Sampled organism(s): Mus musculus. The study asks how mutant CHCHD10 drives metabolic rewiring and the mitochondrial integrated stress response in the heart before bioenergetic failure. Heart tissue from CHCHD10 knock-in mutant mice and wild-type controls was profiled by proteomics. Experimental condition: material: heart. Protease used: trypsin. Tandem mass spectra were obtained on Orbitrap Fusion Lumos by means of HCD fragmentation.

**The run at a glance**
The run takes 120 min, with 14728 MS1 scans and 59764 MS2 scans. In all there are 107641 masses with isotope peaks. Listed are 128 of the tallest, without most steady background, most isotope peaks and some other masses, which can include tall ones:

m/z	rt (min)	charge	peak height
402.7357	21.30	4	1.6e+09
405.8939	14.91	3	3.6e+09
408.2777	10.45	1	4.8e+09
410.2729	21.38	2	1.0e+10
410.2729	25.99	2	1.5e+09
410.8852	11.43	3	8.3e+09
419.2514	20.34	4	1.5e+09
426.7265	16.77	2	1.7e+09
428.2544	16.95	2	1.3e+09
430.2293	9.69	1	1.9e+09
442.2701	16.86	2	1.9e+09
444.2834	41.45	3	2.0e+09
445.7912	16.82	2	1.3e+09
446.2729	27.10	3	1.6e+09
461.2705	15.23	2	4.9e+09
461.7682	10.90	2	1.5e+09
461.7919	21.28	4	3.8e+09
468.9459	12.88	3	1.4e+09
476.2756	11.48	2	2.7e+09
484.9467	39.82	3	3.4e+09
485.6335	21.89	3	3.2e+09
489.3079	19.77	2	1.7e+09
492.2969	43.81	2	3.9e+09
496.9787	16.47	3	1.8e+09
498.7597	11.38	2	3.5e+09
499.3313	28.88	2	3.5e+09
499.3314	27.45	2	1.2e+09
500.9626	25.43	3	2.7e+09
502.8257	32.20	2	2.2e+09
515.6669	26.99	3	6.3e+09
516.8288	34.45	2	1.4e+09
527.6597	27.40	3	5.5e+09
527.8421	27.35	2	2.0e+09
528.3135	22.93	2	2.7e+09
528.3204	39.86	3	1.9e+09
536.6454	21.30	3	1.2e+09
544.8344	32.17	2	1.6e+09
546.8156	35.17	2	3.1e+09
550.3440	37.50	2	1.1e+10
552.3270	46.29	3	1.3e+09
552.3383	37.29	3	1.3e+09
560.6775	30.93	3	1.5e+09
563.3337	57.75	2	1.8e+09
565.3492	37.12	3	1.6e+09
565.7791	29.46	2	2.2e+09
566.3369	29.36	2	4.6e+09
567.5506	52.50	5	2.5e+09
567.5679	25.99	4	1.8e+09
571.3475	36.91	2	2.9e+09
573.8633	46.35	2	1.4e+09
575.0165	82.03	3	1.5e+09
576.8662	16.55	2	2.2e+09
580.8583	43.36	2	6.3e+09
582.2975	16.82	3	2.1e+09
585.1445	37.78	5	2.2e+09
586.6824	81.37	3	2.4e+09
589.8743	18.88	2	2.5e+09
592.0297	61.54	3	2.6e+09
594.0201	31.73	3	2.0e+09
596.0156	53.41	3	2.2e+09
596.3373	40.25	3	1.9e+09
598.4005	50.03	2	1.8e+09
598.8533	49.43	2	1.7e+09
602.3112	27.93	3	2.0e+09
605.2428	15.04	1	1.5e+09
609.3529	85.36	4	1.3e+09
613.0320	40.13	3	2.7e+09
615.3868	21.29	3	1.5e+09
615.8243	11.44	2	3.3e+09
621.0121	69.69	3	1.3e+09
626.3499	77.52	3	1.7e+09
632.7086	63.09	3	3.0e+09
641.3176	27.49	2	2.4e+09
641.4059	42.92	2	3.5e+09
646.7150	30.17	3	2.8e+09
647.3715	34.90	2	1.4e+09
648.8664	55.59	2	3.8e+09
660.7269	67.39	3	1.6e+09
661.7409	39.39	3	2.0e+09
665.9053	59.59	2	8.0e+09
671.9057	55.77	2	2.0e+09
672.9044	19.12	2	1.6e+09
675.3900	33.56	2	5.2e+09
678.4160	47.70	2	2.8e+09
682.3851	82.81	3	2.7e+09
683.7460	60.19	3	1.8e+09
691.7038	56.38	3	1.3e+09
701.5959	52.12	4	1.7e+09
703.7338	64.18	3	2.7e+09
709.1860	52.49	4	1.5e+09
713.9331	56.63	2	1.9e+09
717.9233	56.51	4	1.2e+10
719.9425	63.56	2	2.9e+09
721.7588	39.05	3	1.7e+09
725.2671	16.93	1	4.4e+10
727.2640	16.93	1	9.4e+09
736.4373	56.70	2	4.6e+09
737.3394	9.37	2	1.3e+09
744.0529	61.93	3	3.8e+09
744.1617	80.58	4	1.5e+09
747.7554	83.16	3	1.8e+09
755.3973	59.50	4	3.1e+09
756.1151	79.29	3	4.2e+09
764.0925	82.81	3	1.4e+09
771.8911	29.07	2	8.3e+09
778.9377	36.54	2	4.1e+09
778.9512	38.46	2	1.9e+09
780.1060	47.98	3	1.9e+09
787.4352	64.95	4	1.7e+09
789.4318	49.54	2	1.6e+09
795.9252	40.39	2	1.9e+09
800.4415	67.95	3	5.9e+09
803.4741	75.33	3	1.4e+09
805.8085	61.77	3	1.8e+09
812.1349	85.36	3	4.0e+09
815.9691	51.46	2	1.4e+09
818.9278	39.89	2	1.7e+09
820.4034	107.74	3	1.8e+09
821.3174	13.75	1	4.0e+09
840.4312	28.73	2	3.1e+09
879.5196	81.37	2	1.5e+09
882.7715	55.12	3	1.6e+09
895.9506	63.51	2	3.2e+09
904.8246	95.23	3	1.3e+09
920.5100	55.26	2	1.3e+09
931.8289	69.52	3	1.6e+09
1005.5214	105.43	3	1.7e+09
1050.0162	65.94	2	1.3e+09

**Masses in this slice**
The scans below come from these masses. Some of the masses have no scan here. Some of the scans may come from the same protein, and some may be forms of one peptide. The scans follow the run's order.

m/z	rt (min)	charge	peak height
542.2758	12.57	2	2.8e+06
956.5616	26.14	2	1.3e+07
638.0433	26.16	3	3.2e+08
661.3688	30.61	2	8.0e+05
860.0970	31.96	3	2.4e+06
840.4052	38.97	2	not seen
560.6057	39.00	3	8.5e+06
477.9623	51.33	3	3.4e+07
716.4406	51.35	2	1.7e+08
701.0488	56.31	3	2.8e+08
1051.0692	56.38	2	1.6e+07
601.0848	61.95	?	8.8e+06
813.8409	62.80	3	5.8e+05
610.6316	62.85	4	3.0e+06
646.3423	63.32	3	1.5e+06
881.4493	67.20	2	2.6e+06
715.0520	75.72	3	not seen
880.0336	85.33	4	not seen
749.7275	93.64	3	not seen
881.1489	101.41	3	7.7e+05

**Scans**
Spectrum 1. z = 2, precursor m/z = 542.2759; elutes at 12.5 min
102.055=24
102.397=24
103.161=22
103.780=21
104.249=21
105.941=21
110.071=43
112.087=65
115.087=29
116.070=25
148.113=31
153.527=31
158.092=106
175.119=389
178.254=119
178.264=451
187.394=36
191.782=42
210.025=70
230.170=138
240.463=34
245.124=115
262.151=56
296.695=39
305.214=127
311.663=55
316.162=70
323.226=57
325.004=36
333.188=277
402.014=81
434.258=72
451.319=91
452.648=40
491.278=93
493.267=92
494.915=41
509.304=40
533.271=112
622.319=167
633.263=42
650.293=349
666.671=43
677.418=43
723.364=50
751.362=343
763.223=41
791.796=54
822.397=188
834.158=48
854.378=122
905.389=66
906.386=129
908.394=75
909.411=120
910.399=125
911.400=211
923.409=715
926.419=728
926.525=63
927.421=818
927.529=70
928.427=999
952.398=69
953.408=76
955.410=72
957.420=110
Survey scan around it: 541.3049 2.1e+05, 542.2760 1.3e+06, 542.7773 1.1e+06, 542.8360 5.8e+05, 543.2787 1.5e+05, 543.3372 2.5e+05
Suggested sequence: (tmtpro)-EGMEASR
Match probability: 99%
From: DDB1- and CUL4-associated factor 11 (Dcaf11, Q91VU6)
Fragment assignments: 102.055: E immonium, 112.087: R-NH3 immonium, 158.092: y1-NH3, 175.119: y1, 245.124: y2-NH3, 262.151: y2, 305.214: whole tag, 316.162: y3-NH3, 333.188: y3, 434.258: b1, 491.278: b2, 533.271: prec-H2O++, 622.319: b3, 633.263: y6-NH3, 650.293: y6, 723.364: a4, 751.362: b4, 822.397: b5

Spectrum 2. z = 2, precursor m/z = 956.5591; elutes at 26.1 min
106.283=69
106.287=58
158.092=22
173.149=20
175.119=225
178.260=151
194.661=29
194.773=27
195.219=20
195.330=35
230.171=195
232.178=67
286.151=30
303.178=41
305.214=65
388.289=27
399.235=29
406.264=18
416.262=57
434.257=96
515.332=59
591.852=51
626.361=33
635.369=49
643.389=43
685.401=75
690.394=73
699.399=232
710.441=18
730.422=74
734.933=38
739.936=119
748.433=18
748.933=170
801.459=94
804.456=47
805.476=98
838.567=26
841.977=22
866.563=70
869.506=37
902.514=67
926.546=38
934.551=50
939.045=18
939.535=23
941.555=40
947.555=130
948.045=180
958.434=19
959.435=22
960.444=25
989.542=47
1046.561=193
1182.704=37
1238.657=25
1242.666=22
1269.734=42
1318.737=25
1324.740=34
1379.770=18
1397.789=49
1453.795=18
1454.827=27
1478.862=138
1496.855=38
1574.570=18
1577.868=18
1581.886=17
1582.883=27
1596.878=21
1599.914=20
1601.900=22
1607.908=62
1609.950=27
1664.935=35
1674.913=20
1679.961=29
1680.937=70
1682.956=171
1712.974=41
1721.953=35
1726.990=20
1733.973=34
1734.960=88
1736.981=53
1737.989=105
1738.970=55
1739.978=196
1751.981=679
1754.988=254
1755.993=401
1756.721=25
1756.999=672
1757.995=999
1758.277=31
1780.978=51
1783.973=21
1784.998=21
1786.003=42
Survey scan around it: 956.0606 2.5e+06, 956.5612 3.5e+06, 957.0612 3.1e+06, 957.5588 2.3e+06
Suggested sequence: (tmtpro)-EK(tmtpro)GSTASQVLQR
Match probability: 99%
From: Solute carrier family 25 member 3 (Slc25a3, Q8VEM8)
Fragment assignments: 158.092: y1-NH3, 175.119: y1, 286.151: y2-NH3, 303.178: y2, 305.214: whole tag, 399.235: y3-NH3, 406.264: a1, 416.262: y3, 434.257: b1, 515.332: y4, 591.852: b6++, 626.361: y5-NH3, 635.369: b7++, 643.389: y5, 690.394: b8-H2O++, 699.399: b8++, 730.422: y6, 739.936: y11++, 748.933: b9++, 801.459: y7, 805.476: b10++, 838.567: a2, 866.563: b2, 869.506: b11++, 902.514: y8, 947.555: prec-H2O++, 948.045: prec-NH3++, 989.542: y9, 1046.561: y10, 1182.704: b6, 1269.734: b7, 1379.770: b8-H2O, 1397.789: b8, 1478.862: y11, 1496.855: b9, 1609.950: b10, 1737.989: b11

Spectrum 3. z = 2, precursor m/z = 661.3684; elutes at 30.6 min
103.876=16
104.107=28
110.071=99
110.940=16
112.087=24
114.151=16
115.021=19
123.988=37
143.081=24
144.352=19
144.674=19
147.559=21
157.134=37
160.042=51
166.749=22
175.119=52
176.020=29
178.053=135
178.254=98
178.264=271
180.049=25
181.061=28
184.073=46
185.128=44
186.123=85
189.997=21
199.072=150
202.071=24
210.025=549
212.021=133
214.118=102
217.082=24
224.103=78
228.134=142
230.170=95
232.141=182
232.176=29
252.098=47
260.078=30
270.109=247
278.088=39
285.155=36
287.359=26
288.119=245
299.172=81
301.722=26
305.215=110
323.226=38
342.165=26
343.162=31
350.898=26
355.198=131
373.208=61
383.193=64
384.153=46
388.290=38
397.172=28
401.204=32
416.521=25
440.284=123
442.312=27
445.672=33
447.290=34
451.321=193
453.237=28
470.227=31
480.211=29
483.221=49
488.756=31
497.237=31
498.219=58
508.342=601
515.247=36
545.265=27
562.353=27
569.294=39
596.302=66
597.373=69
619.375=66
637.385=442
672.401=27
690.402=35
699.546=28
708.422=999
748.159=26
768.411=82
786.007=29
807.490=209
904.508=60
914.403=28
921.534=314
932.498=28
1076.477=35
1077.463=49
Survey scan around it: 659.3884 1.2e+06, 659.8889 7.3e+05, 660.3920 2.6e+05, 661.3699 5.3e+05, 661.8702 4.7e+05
Suggested sequence: ESAINVAEGK(tmtpro)
Match probability: 99%
From: Stomatin-like protein 2, mitochondrial (Stoml2, Q99JB2)
Fragment assignments: 157.134: internal AI-CO, 185.128: internal AI, 186.123: internal NV-CO, 199.072: b2-H2O, 214.118: internal NV, 217.082: b2, 228.134: internal IN, 270.109: b3-H2O, 285.155: internal NVA, 288.119: b3, 299.172: internal AIN, 305.215: whole tag, 373.208: a4, 383.193: b4-H2O, 401.204: b4, 451.321: y1, 497.237: b5-H2O, 498.219: b5-NH3, 508.342: y2, 515.247: b5, 596.302: b6-H2O, 619.375: y3-H2O, 637.385: y3, 708.422: y4, 807.490: y5, 904.508: y6-NH3, 921.534: y6

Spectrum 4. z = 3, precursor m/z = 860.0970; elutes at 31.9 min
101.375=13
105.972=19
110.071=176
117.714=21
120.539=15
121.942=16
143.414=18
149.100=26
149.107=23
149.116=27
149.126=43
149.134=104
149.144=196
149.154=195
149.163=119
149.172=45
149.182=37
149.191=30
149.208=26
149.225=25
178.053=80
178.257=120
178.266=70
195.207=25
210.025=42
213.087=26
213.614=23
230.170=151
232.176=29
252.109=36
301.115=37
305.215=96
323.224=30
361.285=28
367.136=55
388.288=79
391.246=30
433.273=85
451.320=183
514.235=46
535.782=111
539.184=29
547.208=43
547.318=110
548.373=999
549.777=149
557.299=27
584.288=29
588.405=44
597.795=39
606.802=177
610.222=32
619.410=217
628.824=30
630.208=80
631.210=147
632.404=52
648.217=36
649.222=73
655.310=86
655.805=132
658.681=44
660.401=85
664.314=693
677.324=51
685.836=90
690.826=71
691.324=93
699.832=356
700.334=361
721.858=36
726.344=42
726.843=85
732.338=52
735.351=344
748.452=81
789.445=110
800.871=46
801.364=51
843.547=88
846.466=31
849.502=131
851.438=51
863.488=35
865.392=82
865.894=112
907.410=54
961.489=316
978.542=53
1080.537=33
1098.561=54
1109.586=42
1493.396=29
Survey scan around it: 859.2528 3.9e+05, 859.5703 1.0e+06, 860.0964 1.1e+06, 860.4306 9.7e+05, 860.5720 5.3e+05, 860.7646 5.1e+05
Suggested sequence: (tmtpro)-QNLEGDHNDAAMETEAPK(tmtpro)
Match probability: 99%
From: Heat shock 70 kDa protein 4L (Hspa4l, P48722)
Fragment assignments: 110.071: H immonium, 252.109: internal HN, 301.115: internal NDA, 305.215: whole tag, 367.136: internal DHN, 433.273: b1, 451.320: y1, 547.318: b2, 548.373: y2, 549.777: b7++, 597.795: b8-H2O++, 606.802: b8++, 619.410: y3, 632.404: a3, 655.310: b9-H2O++, 655.805: b9-NH3++, 660.401: b3, 664.314: b9++, 690.826: b10-H2O++, 691.324: b10-NH3++, 699.832: b10++, 700.334: b10++ M+1, 726.344: b11-H2O++, 726.843: b11-NH3++, 735.351: b11++, 748.452: y4, 789.445: b4, 800.871: b12++, 846.466: b5, 849.502: y5, 865.392: b13++, 865.894: b13++ M+1, 907.410: b14-NH3++, 961.489: b6, 978.542: y6, 1080.537: b7-H2O, 1109.586: y7

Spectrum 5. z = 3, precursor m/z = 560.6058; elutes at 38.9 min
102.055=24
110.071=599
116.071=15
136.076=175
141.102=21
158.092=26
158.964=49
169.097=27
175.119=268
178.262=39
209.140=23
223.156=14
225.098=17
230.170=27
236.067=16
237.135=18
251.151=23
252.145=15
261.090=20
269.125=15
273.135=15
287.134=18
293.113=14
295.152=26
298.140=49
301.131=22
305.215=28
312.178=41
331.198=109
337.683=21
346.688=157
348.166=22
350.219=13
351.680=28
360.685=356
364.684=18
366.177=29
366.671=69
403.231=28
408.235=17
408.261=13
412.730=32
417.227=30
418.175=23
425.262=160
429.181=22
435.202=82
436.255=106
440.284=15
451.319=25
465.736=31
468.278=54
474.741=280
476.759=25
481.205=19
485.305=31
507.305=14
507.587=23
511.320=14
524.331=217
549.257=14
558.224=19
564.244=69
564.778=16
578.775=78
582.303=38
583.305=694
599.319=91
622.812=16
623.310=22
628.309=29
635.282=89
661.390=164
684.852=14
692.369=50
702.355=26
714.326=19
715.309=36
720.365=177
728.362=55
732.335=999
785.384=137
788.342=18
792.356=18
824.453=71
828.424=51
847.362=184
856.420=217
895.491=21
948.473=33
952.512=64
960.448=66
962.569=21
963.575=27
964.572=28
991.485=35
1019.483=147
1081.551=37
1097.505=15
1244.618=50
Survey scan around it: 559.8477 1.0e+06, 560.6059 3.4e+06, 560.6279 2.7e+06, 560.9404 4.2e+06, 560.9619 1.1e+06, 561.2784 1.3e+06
Suggested sequence: (tmtpro)-YDHLDPAEMER
Match probability: 99%
From: Heat shock 70 kDa protein 4L (Hspa4l, P48722)
Fragment assignments: 102.055: E immonium, 110.071: H immonium, 136.076: Y immonium, 141.102: internal PA-CO, 158.092: y1-NH3, 169.097: internal PA, 175.119: y1, 223.156: internal HL-CO, 251.151: internal HL, 261.090: internal EM, 287.134: y2-NH3, 298.140: internal PAE, 305.215: whole tag, 351.680: b3-H2O++, 360.685: b3++, 366.177: internal DHL, 366.671: y6++, 417.227: b4++, 418.175: y3-NH3, 429.181: internal PAEM, 435.202: y3, 440.284: a1, 465.736: b5-H2O++, 468.278: b1, 474.741: b5++, 481.205: internal DHLD, 549.257: y9++, 558.224: internal PAEME, 564.244: y4, 583.305: b2, 623.310: b8++, 635.282: y5, 692.369: a3, 702.355: b3-H2O, 714.326: y6-H2O, 715.309: y6-NH3, 720.365: b3, 732.335: y6, 847.362: y7, 948.473: b5, 960.448: y8, 1097.505: y9

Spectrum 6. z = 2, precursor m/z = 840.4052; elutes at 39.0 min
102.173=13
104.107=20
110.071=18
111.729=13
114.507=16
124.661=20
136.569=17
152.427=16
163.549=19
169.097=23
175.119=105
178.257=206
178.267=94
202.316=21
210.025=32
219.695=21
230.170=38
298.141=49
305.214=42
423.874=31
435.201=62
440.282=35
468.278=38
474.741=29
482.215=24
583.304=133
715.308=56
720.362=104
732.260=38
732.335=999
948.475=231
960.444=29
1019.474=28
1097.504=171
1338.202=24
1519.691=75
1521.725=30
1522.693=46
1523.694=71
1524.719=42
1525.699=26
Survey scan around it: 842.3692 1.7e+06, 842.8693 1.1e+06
Same neutral mass as scan 5, at another charge and at about the same time. Shared peaks include that scan's b3, b5, b5++, y1, y3, y6, y8 and y9.
Suggested sequence: (tmtpro)-YDHLDPAEMER
Match probability: 99%
From: Heat shock 70 kDa protein 4L (Hspa4l, P48722)
Fragment assignments: 110.071: H immonium, 169.097: internal PA, 175.119: y1, 298.141: internal PAE, 305.214: whole tag, 435.201: y3, 440.282: a1, 468.278: b1, 474.741: b5++, 583.304: b2, 715.308: y6-NH3, 720.362: b3, 732.335: y6, 948.475: b5, 960.444: y8, 1097.504: y9

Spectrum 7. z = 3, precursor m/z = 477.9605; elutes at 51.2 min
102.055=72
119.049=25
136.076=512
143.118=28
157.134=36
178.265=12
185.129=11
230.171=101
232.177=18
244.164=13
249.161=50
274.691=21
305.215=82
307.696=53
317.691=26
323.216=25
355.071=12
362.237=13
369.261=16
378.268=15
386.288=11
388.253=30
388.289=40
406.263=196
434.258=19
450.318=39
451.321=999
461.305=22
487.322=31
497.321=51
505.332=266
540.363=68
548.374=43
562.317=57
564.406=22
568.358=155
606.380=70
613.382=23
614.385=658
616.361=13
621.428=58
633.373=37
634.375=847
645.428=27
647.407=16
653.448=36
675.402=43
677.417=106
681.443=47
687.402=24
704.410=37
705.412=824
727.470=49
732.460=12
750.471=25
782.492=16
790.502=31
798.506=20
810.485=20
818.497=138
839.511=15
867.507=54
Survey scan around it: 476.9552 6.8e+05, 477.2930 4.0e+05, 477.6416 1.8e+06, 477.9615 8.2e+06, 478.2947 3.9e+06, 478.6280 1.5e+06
Suggested sequence: (tmtpro)-TVEALYK(tmtpro)
Match probability: 99%
From: Solute carrier family 25 member 3 (Slc25a3, Q8VEM8)
Fragment assignments: 102.055: E immonium, 136.076: Y immonium, 157.134: internal AL-CO, 185.129: internal AL, 305.215: whole tag, 307.696: y2++, 378.268: a1, 406.263: b1, 451.321: y1, 487.322: b2-H2O, 505.332: b2, 606.380: a3, 614.385: y2, 616.361: b3-H2O, 634.375: b3, 677.417: a4, 687.402: b4-H2O, 705.412: b4, 727.470: y3, 790.502: a5, 798.506: y4, 818.497: b5

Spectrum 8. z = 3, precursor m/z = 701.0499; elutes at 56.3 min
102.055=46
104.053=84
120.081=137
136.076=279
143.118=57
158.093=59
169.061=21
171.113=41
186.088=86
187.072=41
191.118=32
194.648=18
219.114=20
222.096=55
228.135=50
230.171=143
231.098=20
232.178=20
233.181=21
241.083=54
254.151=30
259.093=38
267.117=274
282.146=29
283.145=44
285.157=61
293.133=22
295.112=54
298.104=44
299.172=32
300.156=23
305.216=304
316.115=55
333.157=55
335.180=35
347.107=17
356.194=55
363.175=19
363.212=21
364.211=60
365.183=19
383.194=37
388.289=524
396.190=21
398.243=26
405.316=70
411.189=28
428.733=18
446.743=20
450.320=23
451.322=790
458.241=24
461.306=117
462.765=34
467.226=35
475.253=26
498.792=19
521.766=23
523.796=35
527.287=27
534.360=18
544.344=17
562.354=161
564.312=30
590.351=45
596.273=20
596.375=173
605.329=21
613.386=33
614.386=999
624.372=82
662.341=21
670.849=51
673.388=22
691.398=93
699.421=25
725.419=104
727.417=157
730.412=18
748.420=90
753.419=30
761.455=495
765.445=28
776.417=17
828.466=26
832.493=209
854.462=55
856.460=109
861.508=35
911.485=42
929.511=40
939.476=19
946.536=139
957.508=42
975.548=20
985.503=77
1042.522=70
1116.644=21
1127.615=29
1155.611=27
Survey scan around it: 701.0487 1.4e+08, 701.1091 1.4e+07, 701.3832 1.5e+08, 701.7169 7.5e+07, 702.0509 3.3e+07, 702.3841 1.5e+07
Suggested sequence: MYK(tmtpro)EEGLNAFYK(tmtpro)
Match probability: 99%
From: Solute carrier family 25 member 3 (Slc25a3, Q8VEM8)
Fragment assignments: 102.055: E immonium, 104.053: M immonium, 120.081: F immonium, 136.076: Y immonium, 143.118: internal GL-CO, 158.093: internal NA-CO, 169.061: internal EG-H2O, 171.113: internal GL, 186.088: internal NA, 187.072: internal EG, 191.118: internal AF-CO, 219.114: internal AF, 228.135: internal LN, 231.098: internal EE-CO, 241.083: internal EE-H2O, 259.093: internal EE, 267.117: a2, 282.146: internal EGL-H2O, 285.157: internal GLN, 295.112: b2, 298.104: internal EEG-H2O, 299.172: internal LNA, 300.156: internal EGL, 305.216: whole tag, 316.115: internal EEG, 333.157: internal NAF, 356.194: internal GLNA, 364.211: b3++, 428.733: b4++, 451.322: y1, 521.766: b6++, 534.360: internal K(tmtpro)E-CO, 544.344: internal K(tmtpro)E-H2O, 562.354: internal K(tmtpro)E, 596.375: y2-H2O, 614.386: y2, 662.341: b9-NH3++, 670.849: b9++, 673.388: internal K(tmtpro)EE-H2O, 691.398: internal K(tmtpro)EE, 699.421: a3, 725.419: internal YK(tmtpro)E, 727.417: b3, 748.420: internal K(tmtpro)EEG, 761.455: y3, 828.466: a4, 832.493: y4, 854.462: internal YK(tmtpro)EE, 856.460: b4, 929.511: y5-NH3, 946.536: y5, 957.508: a5, 985.503: b5, 1042.522: b6, 1116.644: y7, 1127.615: a7, 1155.611: b7

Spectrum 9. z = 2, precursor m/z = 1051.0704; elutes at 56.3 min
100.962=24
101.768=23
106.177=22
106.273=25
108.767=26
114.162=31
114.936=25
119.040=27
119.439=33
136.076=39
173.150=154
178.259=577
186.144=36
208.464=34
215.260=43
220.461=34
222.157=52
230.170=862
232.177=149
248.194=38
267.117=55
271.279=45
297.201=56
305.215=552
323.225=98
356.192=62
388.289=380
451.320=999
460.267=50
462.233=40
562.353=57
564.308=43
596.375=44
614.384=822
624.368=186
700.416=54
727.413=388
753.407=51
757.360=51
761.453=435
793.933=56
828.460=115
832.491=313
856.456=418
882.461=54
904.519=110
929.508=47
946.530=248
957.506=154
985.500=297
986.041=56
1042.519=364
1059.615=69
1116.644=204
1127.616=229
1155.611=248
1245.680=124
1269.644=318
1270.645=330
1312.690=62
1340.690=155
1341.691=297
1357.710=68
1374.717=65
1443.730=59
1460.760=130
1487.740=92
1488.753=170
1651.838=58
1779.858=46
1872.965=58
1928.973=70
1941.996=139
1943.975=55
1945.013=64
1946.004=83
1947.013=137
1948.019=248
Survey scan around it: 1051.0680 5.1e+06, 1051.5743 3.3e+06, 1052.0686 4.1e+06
Same neutral mass as scan 8, at another charge and at about the same time. Recurring here: scan 8's b6, b7, y1, y2, y3, y4, y5 and y7.
Suggested sequence: MYK(tmtpro)EEGLNAFYK(tmtpro)
Match probability: 99%
From: Solute carrier family 25 member 3 (Slc25a3, Q8VEM8)
Fragment assignments: 136.076: Y immonium, 267.117: a2, 305.215: whole tag, 356.192: internal GLNA, 451.320: y1, 562.353: internal K(tmtpro)E, 596.375: y2-H2O, 614.384: y2, 727.413: b3, 761.453: y3, 828.460: a4, 832.491: y4, 856.456: b4, 929.508: y5-NH3, 946.530: y5, 957.506: a5, 985.500: b5, 1042.519: b6, 1059.615: y6, 1116.644: y7, 1127.616: a7, 1155.611: b7, 1245.680: y8, 1269.644: b8, 1270.645: b8 M+1, 1312.690: a9, 1340.690: b9, 1357.710: y9-NH3, 1374.717: y9, 1487.740: b10

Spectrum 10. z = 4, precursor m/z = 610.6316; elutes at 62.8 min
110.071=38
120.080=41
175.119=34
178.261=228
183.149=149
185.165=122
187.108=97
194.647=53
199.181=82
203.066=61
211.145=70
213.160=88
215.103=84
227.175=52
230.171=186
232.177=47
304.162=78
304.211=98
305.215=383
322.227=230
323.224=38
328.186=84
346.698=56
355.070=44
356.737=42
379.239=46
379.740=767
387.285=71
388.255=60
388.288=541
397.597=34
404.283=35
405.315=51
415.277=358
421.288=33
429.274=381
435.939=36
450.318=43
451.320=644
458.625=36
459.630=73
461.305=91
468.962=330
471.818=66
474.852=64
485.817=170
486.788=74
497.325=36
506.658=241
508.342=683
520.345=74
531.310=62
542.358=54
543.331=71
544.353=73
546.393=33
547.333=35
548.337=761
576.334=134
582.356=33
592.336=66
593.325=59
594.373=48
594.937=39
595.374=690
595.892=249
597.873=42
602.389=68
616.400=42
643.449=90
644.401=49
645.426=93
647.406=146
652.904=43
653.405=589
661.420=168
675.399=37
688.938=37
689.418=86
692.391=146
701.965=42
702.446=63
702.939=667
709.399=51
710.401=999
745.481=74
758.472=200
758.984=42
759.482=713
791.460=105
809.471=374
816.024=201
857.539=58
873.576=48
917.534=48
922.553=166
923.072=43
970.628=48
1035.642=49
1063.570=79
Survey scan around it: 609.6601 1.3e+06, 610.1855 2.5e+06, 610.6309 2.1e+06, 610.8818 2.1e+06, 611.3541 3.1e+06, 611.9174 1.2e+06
Suggested sequence: DK(tmtpro)PLK(tmtpro)DVIIVDSGK(tmtpro)
Match probability: 98%
From: Peptidyl-prolyl cis-trans isomerase B (Ppib, P24369)
Fragment assignments: 183.149: internal PL-CO, 185.165: internal VI-CO, 187.108: internal DV-CO, 199.181: internal II-CO, 203.066: internal DS, 211.145: internal PL, 213.160: internal VI, 215.103: internal DV, 227.175: internal II, 305.215: whole tag, 328.186: internal DVI, 346.698: y4-H2O++, 379.740: b4++, 397.597: b5+++, 435.939: b6+++, 451.320: y1, 468.962: b7+++, 506.658: b8+++, 508.342: y2, 520.345: a2, 531.310: b2-NH3, 544.353: b9+++, 546.393: internal LK(tmtpro), 548.337: b2, 595.374: y3, 595.892: b5++, 643.449: internal K(tmtpro)PL, 644.401: b6-H2O++, 647.406: internal K(tmtpro)DV, 653.405: b6++, 661.420: internal LK(tmtpro)D, 692.391: y4-H2O, 702.939: b7++, 710.401: y4, 758.472: b4, 759.482: b8++, 791.460: y5-H2O, 809.471: y5, 816.024: b9++, 857.539: internal PLK(tmtpro)DV, 922.553: y6, 923.072: b11++, 970.628: internal PLK(tmtpro)DVI, 1035.642: y7

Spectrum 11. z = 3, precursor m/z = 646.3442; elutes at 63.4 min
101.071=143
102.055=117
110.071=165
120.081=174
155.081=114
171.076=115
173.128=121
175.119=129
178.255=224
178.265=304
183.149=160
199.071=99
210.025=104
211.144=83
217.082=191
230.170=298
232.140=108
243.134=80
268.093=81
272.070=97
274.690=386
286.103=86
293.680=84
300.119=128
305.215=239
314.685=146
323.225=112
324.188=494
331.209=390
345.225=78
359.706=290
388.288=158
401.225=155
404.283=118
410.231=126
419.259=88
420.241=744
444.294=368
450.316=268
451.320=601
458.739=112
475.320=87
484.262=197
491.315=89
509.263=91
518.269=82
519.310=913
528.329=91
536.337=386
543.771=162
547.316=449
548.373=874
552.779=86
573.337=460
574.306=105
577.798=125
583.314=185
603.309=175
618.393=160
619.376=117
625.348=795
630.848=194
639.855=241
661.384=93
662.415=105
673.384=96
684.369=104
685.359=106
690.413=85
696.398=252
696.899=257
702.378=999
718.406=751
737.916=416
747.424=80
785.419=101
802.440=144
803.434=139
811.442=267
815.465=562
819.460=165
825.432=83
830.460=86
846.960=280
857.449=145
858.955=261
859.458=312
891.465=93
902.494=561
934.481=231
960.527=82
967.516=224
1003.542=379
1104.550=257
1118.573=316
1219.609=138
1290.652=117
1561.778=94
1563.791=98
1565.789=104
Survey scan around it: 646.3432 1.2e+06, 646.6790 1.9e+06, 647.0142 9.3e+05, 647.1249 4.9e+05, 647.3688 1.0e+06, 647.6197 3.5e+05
Suggested sequence: (tmtpro)-DVQATDTSIEELGRV
Match probability: 99%
From: Stomatin-like protein 2, mitochondrial (Stoml2, Q99JB2)
Fragment assignments: 101.071: Q immonium, 102.055: E immonium, 305.215: whole tag, 331.209: y3, 420.241: b1, 444.294: y4, 491.315: a2, 519.310: b2, 573.337: y5, 619.376: a3, 684.369: y6-H2O, 685.359: y6-NH3, 690.413: a4, 702.378: y6, 718.406: b4, 815.465: y7, 819.460: b5, 902.494: y8, 934.481: b6, 1003.542: y9, 1104.550: b8-H2O, 1118.573: y10, 1219.609: y11, 1290.652: y12

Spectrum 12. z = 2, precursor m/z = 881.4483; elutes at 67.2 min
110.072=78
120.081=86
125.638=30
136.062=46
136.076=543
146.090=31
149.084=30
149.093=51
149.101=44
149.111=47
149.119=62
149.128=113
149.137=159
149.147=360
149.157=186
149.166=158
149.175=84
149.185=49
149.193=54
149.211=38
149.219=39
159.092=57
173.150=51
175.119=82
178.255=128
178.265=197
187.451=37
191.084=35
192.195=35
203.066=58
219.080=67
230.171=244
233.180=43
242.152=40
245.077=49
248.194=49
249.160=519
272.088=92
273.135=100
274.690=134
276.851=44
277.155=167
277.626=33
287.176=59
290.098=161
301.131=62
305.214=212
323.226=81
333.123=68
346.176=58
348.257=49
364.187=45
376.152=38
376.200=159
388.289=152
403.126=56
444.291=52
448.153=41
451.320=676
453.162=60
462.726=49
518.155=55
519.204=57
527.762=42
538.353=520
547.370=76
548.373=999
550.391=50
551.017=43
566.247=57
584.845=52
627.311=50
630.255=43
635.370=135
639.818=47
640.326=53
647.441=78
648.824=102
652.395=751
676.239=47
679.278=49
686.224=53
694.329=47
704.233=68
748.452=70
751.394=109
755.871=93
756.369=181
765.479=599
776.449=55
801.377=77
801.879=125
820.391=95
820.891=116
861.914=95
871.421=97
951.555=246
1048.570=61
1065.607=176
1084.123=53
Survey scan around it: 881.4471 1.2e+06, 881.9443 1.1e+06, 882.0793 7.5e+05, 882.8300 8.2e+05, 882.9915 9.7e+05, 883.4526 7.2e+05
Suggested sequence: YISDSMNWLNSK(tmtpro)
Match probability: 99%
From: Heat shock 70 kDa protein 4L (Hspa4l, P48722)
Fragment assignments: 136.076: Y immonium, 159.092: W immonium, 249.160: a2, 272.088: internal SDS-H2O, 277.155: b2, 290.098: internal SDS, 305.214: whole tag, 333.123: internal SMN, 346.176: b3-H2O, 364.187: b3, 448.153: internal DSMN, 451.320: y1, 519.204: internal SMNW, 538.353: y2, 566.247: b5, 635.370: y3-NH3, 652.395: y3, 679.278: b6-H2O, 748.452: y4-NH3, 765.479: y4, 951.555: y5, 1048.570: y6-NH3, 1065.607: y6

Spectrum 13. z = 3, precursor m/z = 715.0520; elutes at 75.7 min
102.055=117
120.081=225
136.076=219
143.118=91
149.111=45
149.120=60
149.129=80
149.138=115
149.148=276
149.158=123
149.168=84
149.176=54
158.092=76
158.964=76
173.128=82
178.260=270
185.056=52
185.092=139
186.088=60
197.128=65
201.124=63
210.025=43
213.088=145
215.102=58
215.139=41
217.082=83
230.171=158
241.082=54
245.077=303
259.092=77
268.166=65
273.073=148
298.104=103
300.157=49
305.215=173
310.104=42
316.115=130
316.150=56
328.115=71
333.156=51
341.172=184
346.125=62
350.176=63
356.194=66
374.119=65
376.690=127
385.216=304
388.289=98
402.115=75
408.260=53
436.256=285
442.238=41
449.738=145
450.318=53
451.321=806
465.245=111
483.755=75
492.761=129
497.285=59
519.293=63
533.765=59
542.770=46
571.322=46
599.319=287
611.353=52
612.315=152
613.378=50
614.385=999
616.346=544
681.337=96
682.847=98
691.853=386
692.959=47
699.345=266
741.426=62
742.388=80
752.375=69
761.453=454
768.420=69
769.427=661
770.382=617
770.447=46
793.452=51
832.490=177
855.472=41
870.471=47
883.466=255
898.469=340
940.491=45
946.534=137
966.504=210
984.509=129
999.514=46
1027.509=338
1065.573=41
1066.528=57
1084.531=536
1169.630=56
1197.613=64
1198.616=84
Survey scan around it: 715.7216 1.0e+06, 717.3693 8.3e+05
Against scan 8, the neutral mass is about 42.01 Da heavier. The peaks in common include that scan's y1, y2, y3, y4 and y5. Shifted by that mass, divided by the ion's charge: that scan's b3 to 769.427, b3++ to 385.216, b4 to 898.469, b4++ to 449.738, b5 to 1027.509.
Suggested sequence: (tmtpro)-MYK(ac)EEGLNAFYK(tmtpro)
Match probability: 90%
From: Solute carrier family 25 member 3 (Slc25a3, Q8VEM8)
Fragment assignments: 102.055: E immonium, 120.081: F immonium, 136.076: Y immonium, 143.118: K(ac) immonium, 158.092: internal NA-CO, 186.088: internal NA, 241.082: internal EE-H2O, 259.092: internal EE, 298.104: internal EEG-H2O, 300.157: internal K(ac)E, 305.215: whole tag, 316.115: internal EEG, 333.156: internal NAF, 356.194: internal GLNA, 385.216: b3++, 408.260: a1, 436.256: b1, 449.738: b4++, 451.321: y1, 533.765: b6-H2O++, 542.770: b6++, 571.322: a2, 599.319: b2, 614.385: y2, 682.847: b9-H2O++, 691.853: b9++, 741.426: a3, 761.453: y3, 769.427: b3, 832.490: y4, 870.471: a4, 898.469: b4, 946.534: y5, 999.514: a5, 1027.509: b5, 1066.528: b6-H2O, 1084.531: b6, 1197.613: b7, 1198.616: b7 M+1

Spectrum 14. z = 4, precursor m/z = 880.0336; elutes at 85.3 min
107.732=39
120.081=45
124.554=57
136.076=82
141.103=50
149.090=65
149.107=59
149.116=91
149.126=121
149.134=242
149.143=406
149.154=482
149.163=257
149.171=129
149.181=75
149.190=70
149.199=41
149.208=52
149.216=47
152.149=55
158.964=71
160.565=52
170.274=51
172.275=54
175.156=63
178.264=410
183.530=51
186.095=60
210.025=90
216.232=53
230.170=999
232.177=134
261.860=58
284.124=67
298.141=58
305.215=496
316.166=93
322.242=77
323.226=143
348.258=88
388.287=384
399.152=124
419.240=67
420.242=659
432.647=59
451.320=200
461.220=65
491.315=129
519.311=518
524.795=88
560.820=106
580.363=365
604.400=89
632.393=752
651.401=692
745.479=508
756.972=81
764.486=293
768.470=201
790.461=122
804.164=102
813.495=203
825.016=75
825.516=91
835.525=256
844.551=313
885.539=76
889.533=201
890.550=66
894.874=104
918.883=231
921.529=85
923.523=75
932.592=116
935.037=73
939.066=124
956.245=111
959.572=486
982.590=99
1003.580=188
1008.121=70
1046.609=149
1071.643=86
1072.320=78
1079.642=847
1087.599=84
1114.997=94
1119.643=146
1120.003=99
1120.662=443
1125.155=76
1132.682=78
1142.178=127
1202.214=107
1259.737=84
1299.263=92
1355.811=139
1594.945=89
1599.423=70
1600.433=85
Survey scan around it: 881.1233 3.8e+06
Suggested sequence: (tmtpro)-DVIIVDSGK(tmtpro)IEVEK(tmtpro)PFAIAK(tmtpro)E
Match probability: 99%
From: Peptidyl-prolyl cis-trans isomerase B (Ppib, P24369)
Fragment assignments: 120.081: F immonium, 305.215: whole tag, 316.166: internal PFA, 420.242: b1, 491.315: a2, 519.311: b2, 580.363: y2, 604.400: a3, 632.393: b3, 651.401: y3, 745.479: b4, 764.486: y4, 768.470: b9++, 790.461: internal EVEK(tmtpro), 813.495: b14+++, 825.016: b10++, 825.516: b10++ M+1, 835.525: y5, 844.551: b5, 889.533: b11++, 894.874: b16+++, 932.592: internal PFAIAK(tmtpro), 939.066: b12++, 956.245: b18+++, 959.572: b6, 982.590: y6, 1003.580: b13++, 1046.609: b7, 1079.642: y7

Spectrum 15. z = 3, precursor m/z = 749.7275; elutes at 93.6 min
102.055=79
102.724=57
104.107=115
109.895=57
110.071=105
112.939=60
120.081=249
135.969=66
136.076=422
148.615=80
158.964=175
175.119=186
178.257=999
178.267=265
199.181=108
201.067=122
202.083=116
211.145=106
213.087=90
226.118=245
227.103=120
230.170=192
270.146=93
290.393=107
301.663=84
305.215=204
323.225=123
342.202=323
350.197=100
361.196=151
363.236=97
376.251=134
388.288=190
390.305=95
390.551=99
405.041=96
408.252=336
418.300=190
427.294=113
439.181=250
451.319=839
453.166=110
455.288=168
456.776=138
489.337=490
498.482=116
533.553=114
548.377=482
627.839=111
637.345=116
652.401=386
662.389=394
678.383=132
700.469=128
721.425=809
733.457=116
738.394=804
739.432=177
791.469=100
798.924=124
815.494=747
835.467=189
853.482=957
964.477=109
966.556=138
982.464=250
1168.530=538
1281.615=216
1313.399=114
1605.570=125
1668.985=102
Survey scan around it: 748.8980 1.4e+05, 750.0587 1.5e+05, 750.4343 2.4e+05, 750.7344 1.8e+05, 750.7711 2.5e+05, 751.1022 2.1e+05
Suggested sequence: (tmtpro)-ALYSNILGEEN(deam)TYLWR
Match probability: 98%
From: Solute carrier family 25 member 3 (Slc25a3, Q8VEM8)
Fragment assignments: 102.055: E immonium, 136.076: Y immonium, 175.119: y1, 305.215: whole tag, 361.196: y2, 376.251: b1, 489.337: b2, 637.345: y4, 652.401: b3, 721.425: b4-H2O, 738.394: y5, 739.432: b4, 835.467: b5-H2O, 853.482: b5, 966.556: b6, 982.464: y7, 1168.530: y9, 1281.615: y10

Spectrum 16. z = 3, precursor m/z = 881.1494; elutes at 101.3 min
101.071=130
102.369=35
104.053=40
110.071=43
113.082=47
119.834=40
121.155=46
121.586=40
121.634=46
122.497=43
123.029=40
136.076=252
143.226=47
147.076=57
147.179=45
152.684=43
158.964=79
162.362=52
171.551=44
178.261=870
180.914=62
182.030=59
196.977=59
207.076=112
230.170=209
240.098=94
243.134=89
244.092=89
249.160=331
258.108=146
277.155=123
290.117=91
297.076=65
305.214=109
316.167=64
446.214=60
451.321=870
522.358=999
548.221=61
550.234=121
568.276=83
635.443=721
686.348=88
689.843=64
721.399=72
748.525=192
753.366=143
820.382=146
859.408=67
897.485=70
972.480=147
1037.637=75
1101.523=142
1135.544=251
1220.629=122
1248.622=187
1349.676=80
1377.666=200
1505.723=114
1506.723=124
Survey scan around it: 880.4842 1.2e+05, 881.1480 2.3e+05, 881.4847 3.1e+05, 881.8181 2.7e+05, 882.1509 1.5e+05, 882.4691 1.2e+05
Suggested sequence: YLEEERPFAIEQVTGMLLAK(tmtpro)
Match probability: 99%
From: Heat shock 70 kDa protein 4L (Hspa4l, P48722)
Fragment assignments: 101.071: Q immonium, 104.053: M immonium, 136.076: Y immonium, 240.098: internal EQ-H2O, 243.134: internal LE, 249.160: a2, 258.108: internal EQ, 277.155: b2, 290.117: internal TGM, 305.214: whole tag, 316.167: internal PFA, 451.321: y1, 522.358: y2, 568.276: b9++, 635.443: y3, 686.348: internal PFAIEQ, 748.525: y4, 753.366: b12++, 820.382: b6, 1037.637: y7, 1135.544: b9, 1220.629: a10, 1248.622: b10, 1349.676: a11, 1377.666: b11, 1505.723: b12, 1506.723: b12 M+1

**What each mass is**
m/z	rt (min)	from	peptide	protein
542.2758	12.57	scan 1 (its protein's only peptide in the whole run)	(tmtpro)-EGMEASR	Dcaf11 (rests on one peptide)
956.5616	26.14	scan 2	(tmtpro)-EK(tmtpro)GSTASQVLQR	Slc25a3
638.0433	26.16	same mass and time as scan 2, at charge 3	(tmtpro)-EK(tmtpro)GSTASQVLQR	Slc25a3
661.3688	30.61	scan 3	ESAINVAEGK(tmtpro)	Stoml2
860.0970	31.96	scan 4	(tmtpro)-QNLEGDHNDAAMETEAPK(tmtpro)	Hspa4l
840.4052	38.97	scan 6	(tmtpro)-YDHLDPAEMER	Hspa4l
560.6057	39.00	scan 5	(tmtpro)-YDHLDPAEMER	Hspa4l
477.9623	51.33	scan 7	(tmtpro)-TVEALYK(tmtpro)	Slc25a3
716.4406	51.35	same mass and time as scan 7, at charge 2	(tmtpro)-TVEALYK(tmtpro)	Slc25a3
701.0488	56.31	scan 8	MYK(tmtpro)EEGLNAFYK(tmtpro)	Slc25a3
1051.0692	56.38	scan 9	MYK(tmtpro)EEGLNAFYK(tmtpro)	Slc25a3
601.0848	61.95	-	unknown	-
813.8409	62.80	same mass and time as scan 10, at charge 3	DK(tmtpro)PLK(tmtpro)DVIIVDSGK(tmtpro)	Ppib
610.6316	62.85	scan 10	DK(tmtpro)PLK(tmtpro)DVIIVDSGK(tmtpro)	Ppib
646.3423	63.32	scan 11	(tmtpro)-DVQATDTSIEELGRV	Stoml2
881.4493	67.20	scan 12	YISDSMNWLNSK(tmtpro)	Hspa4l
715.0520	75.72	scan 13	(tmtpro)-MYK(ac)EEGLNAFYK(tmtpro)	Slc25a3
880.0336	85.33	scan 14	(tmtpro)-DVIIVDSGK(tmtpro)IEVEK(tmtpro)PFAIAK(tmtpro)E	Ppib
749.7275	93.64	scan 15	(tmtpro)-ALYSNILGEEN(deam)TYLWR	Slc25a3
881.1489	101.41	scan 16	YLEEERPFAIEQVTGMLLAK(tmtpro)	Hspa4l

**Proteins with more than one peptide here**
- Scans 2, 7, 8, 9, 13 and 15: 4 peptides of Solute carrier family 25 member 3 (Slc25a3, Q8VEM8). These scans cover residues 141-156, 202-213, 236-242 and 289-300 of its 357 residues.
- Scans 3 and 11: 2 peptides of Stomatin-like protein 2, mitochondrial (Stoml2, Q99JB2). These scans cover residues 212-221 and 336-350 of its 353 residues.
- Scans 4, 5, 6, 12 and 16: 4 peptides of Heat shock 70 kDa protein 4L (Hspa4l, P48722). These scans cover residues 105-124, 501-518, 726-736 and 740-751 of its 838 residues.
- Scans 10 and 14: 2 peptides of Peptidyl-prolyl cis-trans isomerase B (Ppib, P24369). These scans cover residues 191-216 of its 216 residues.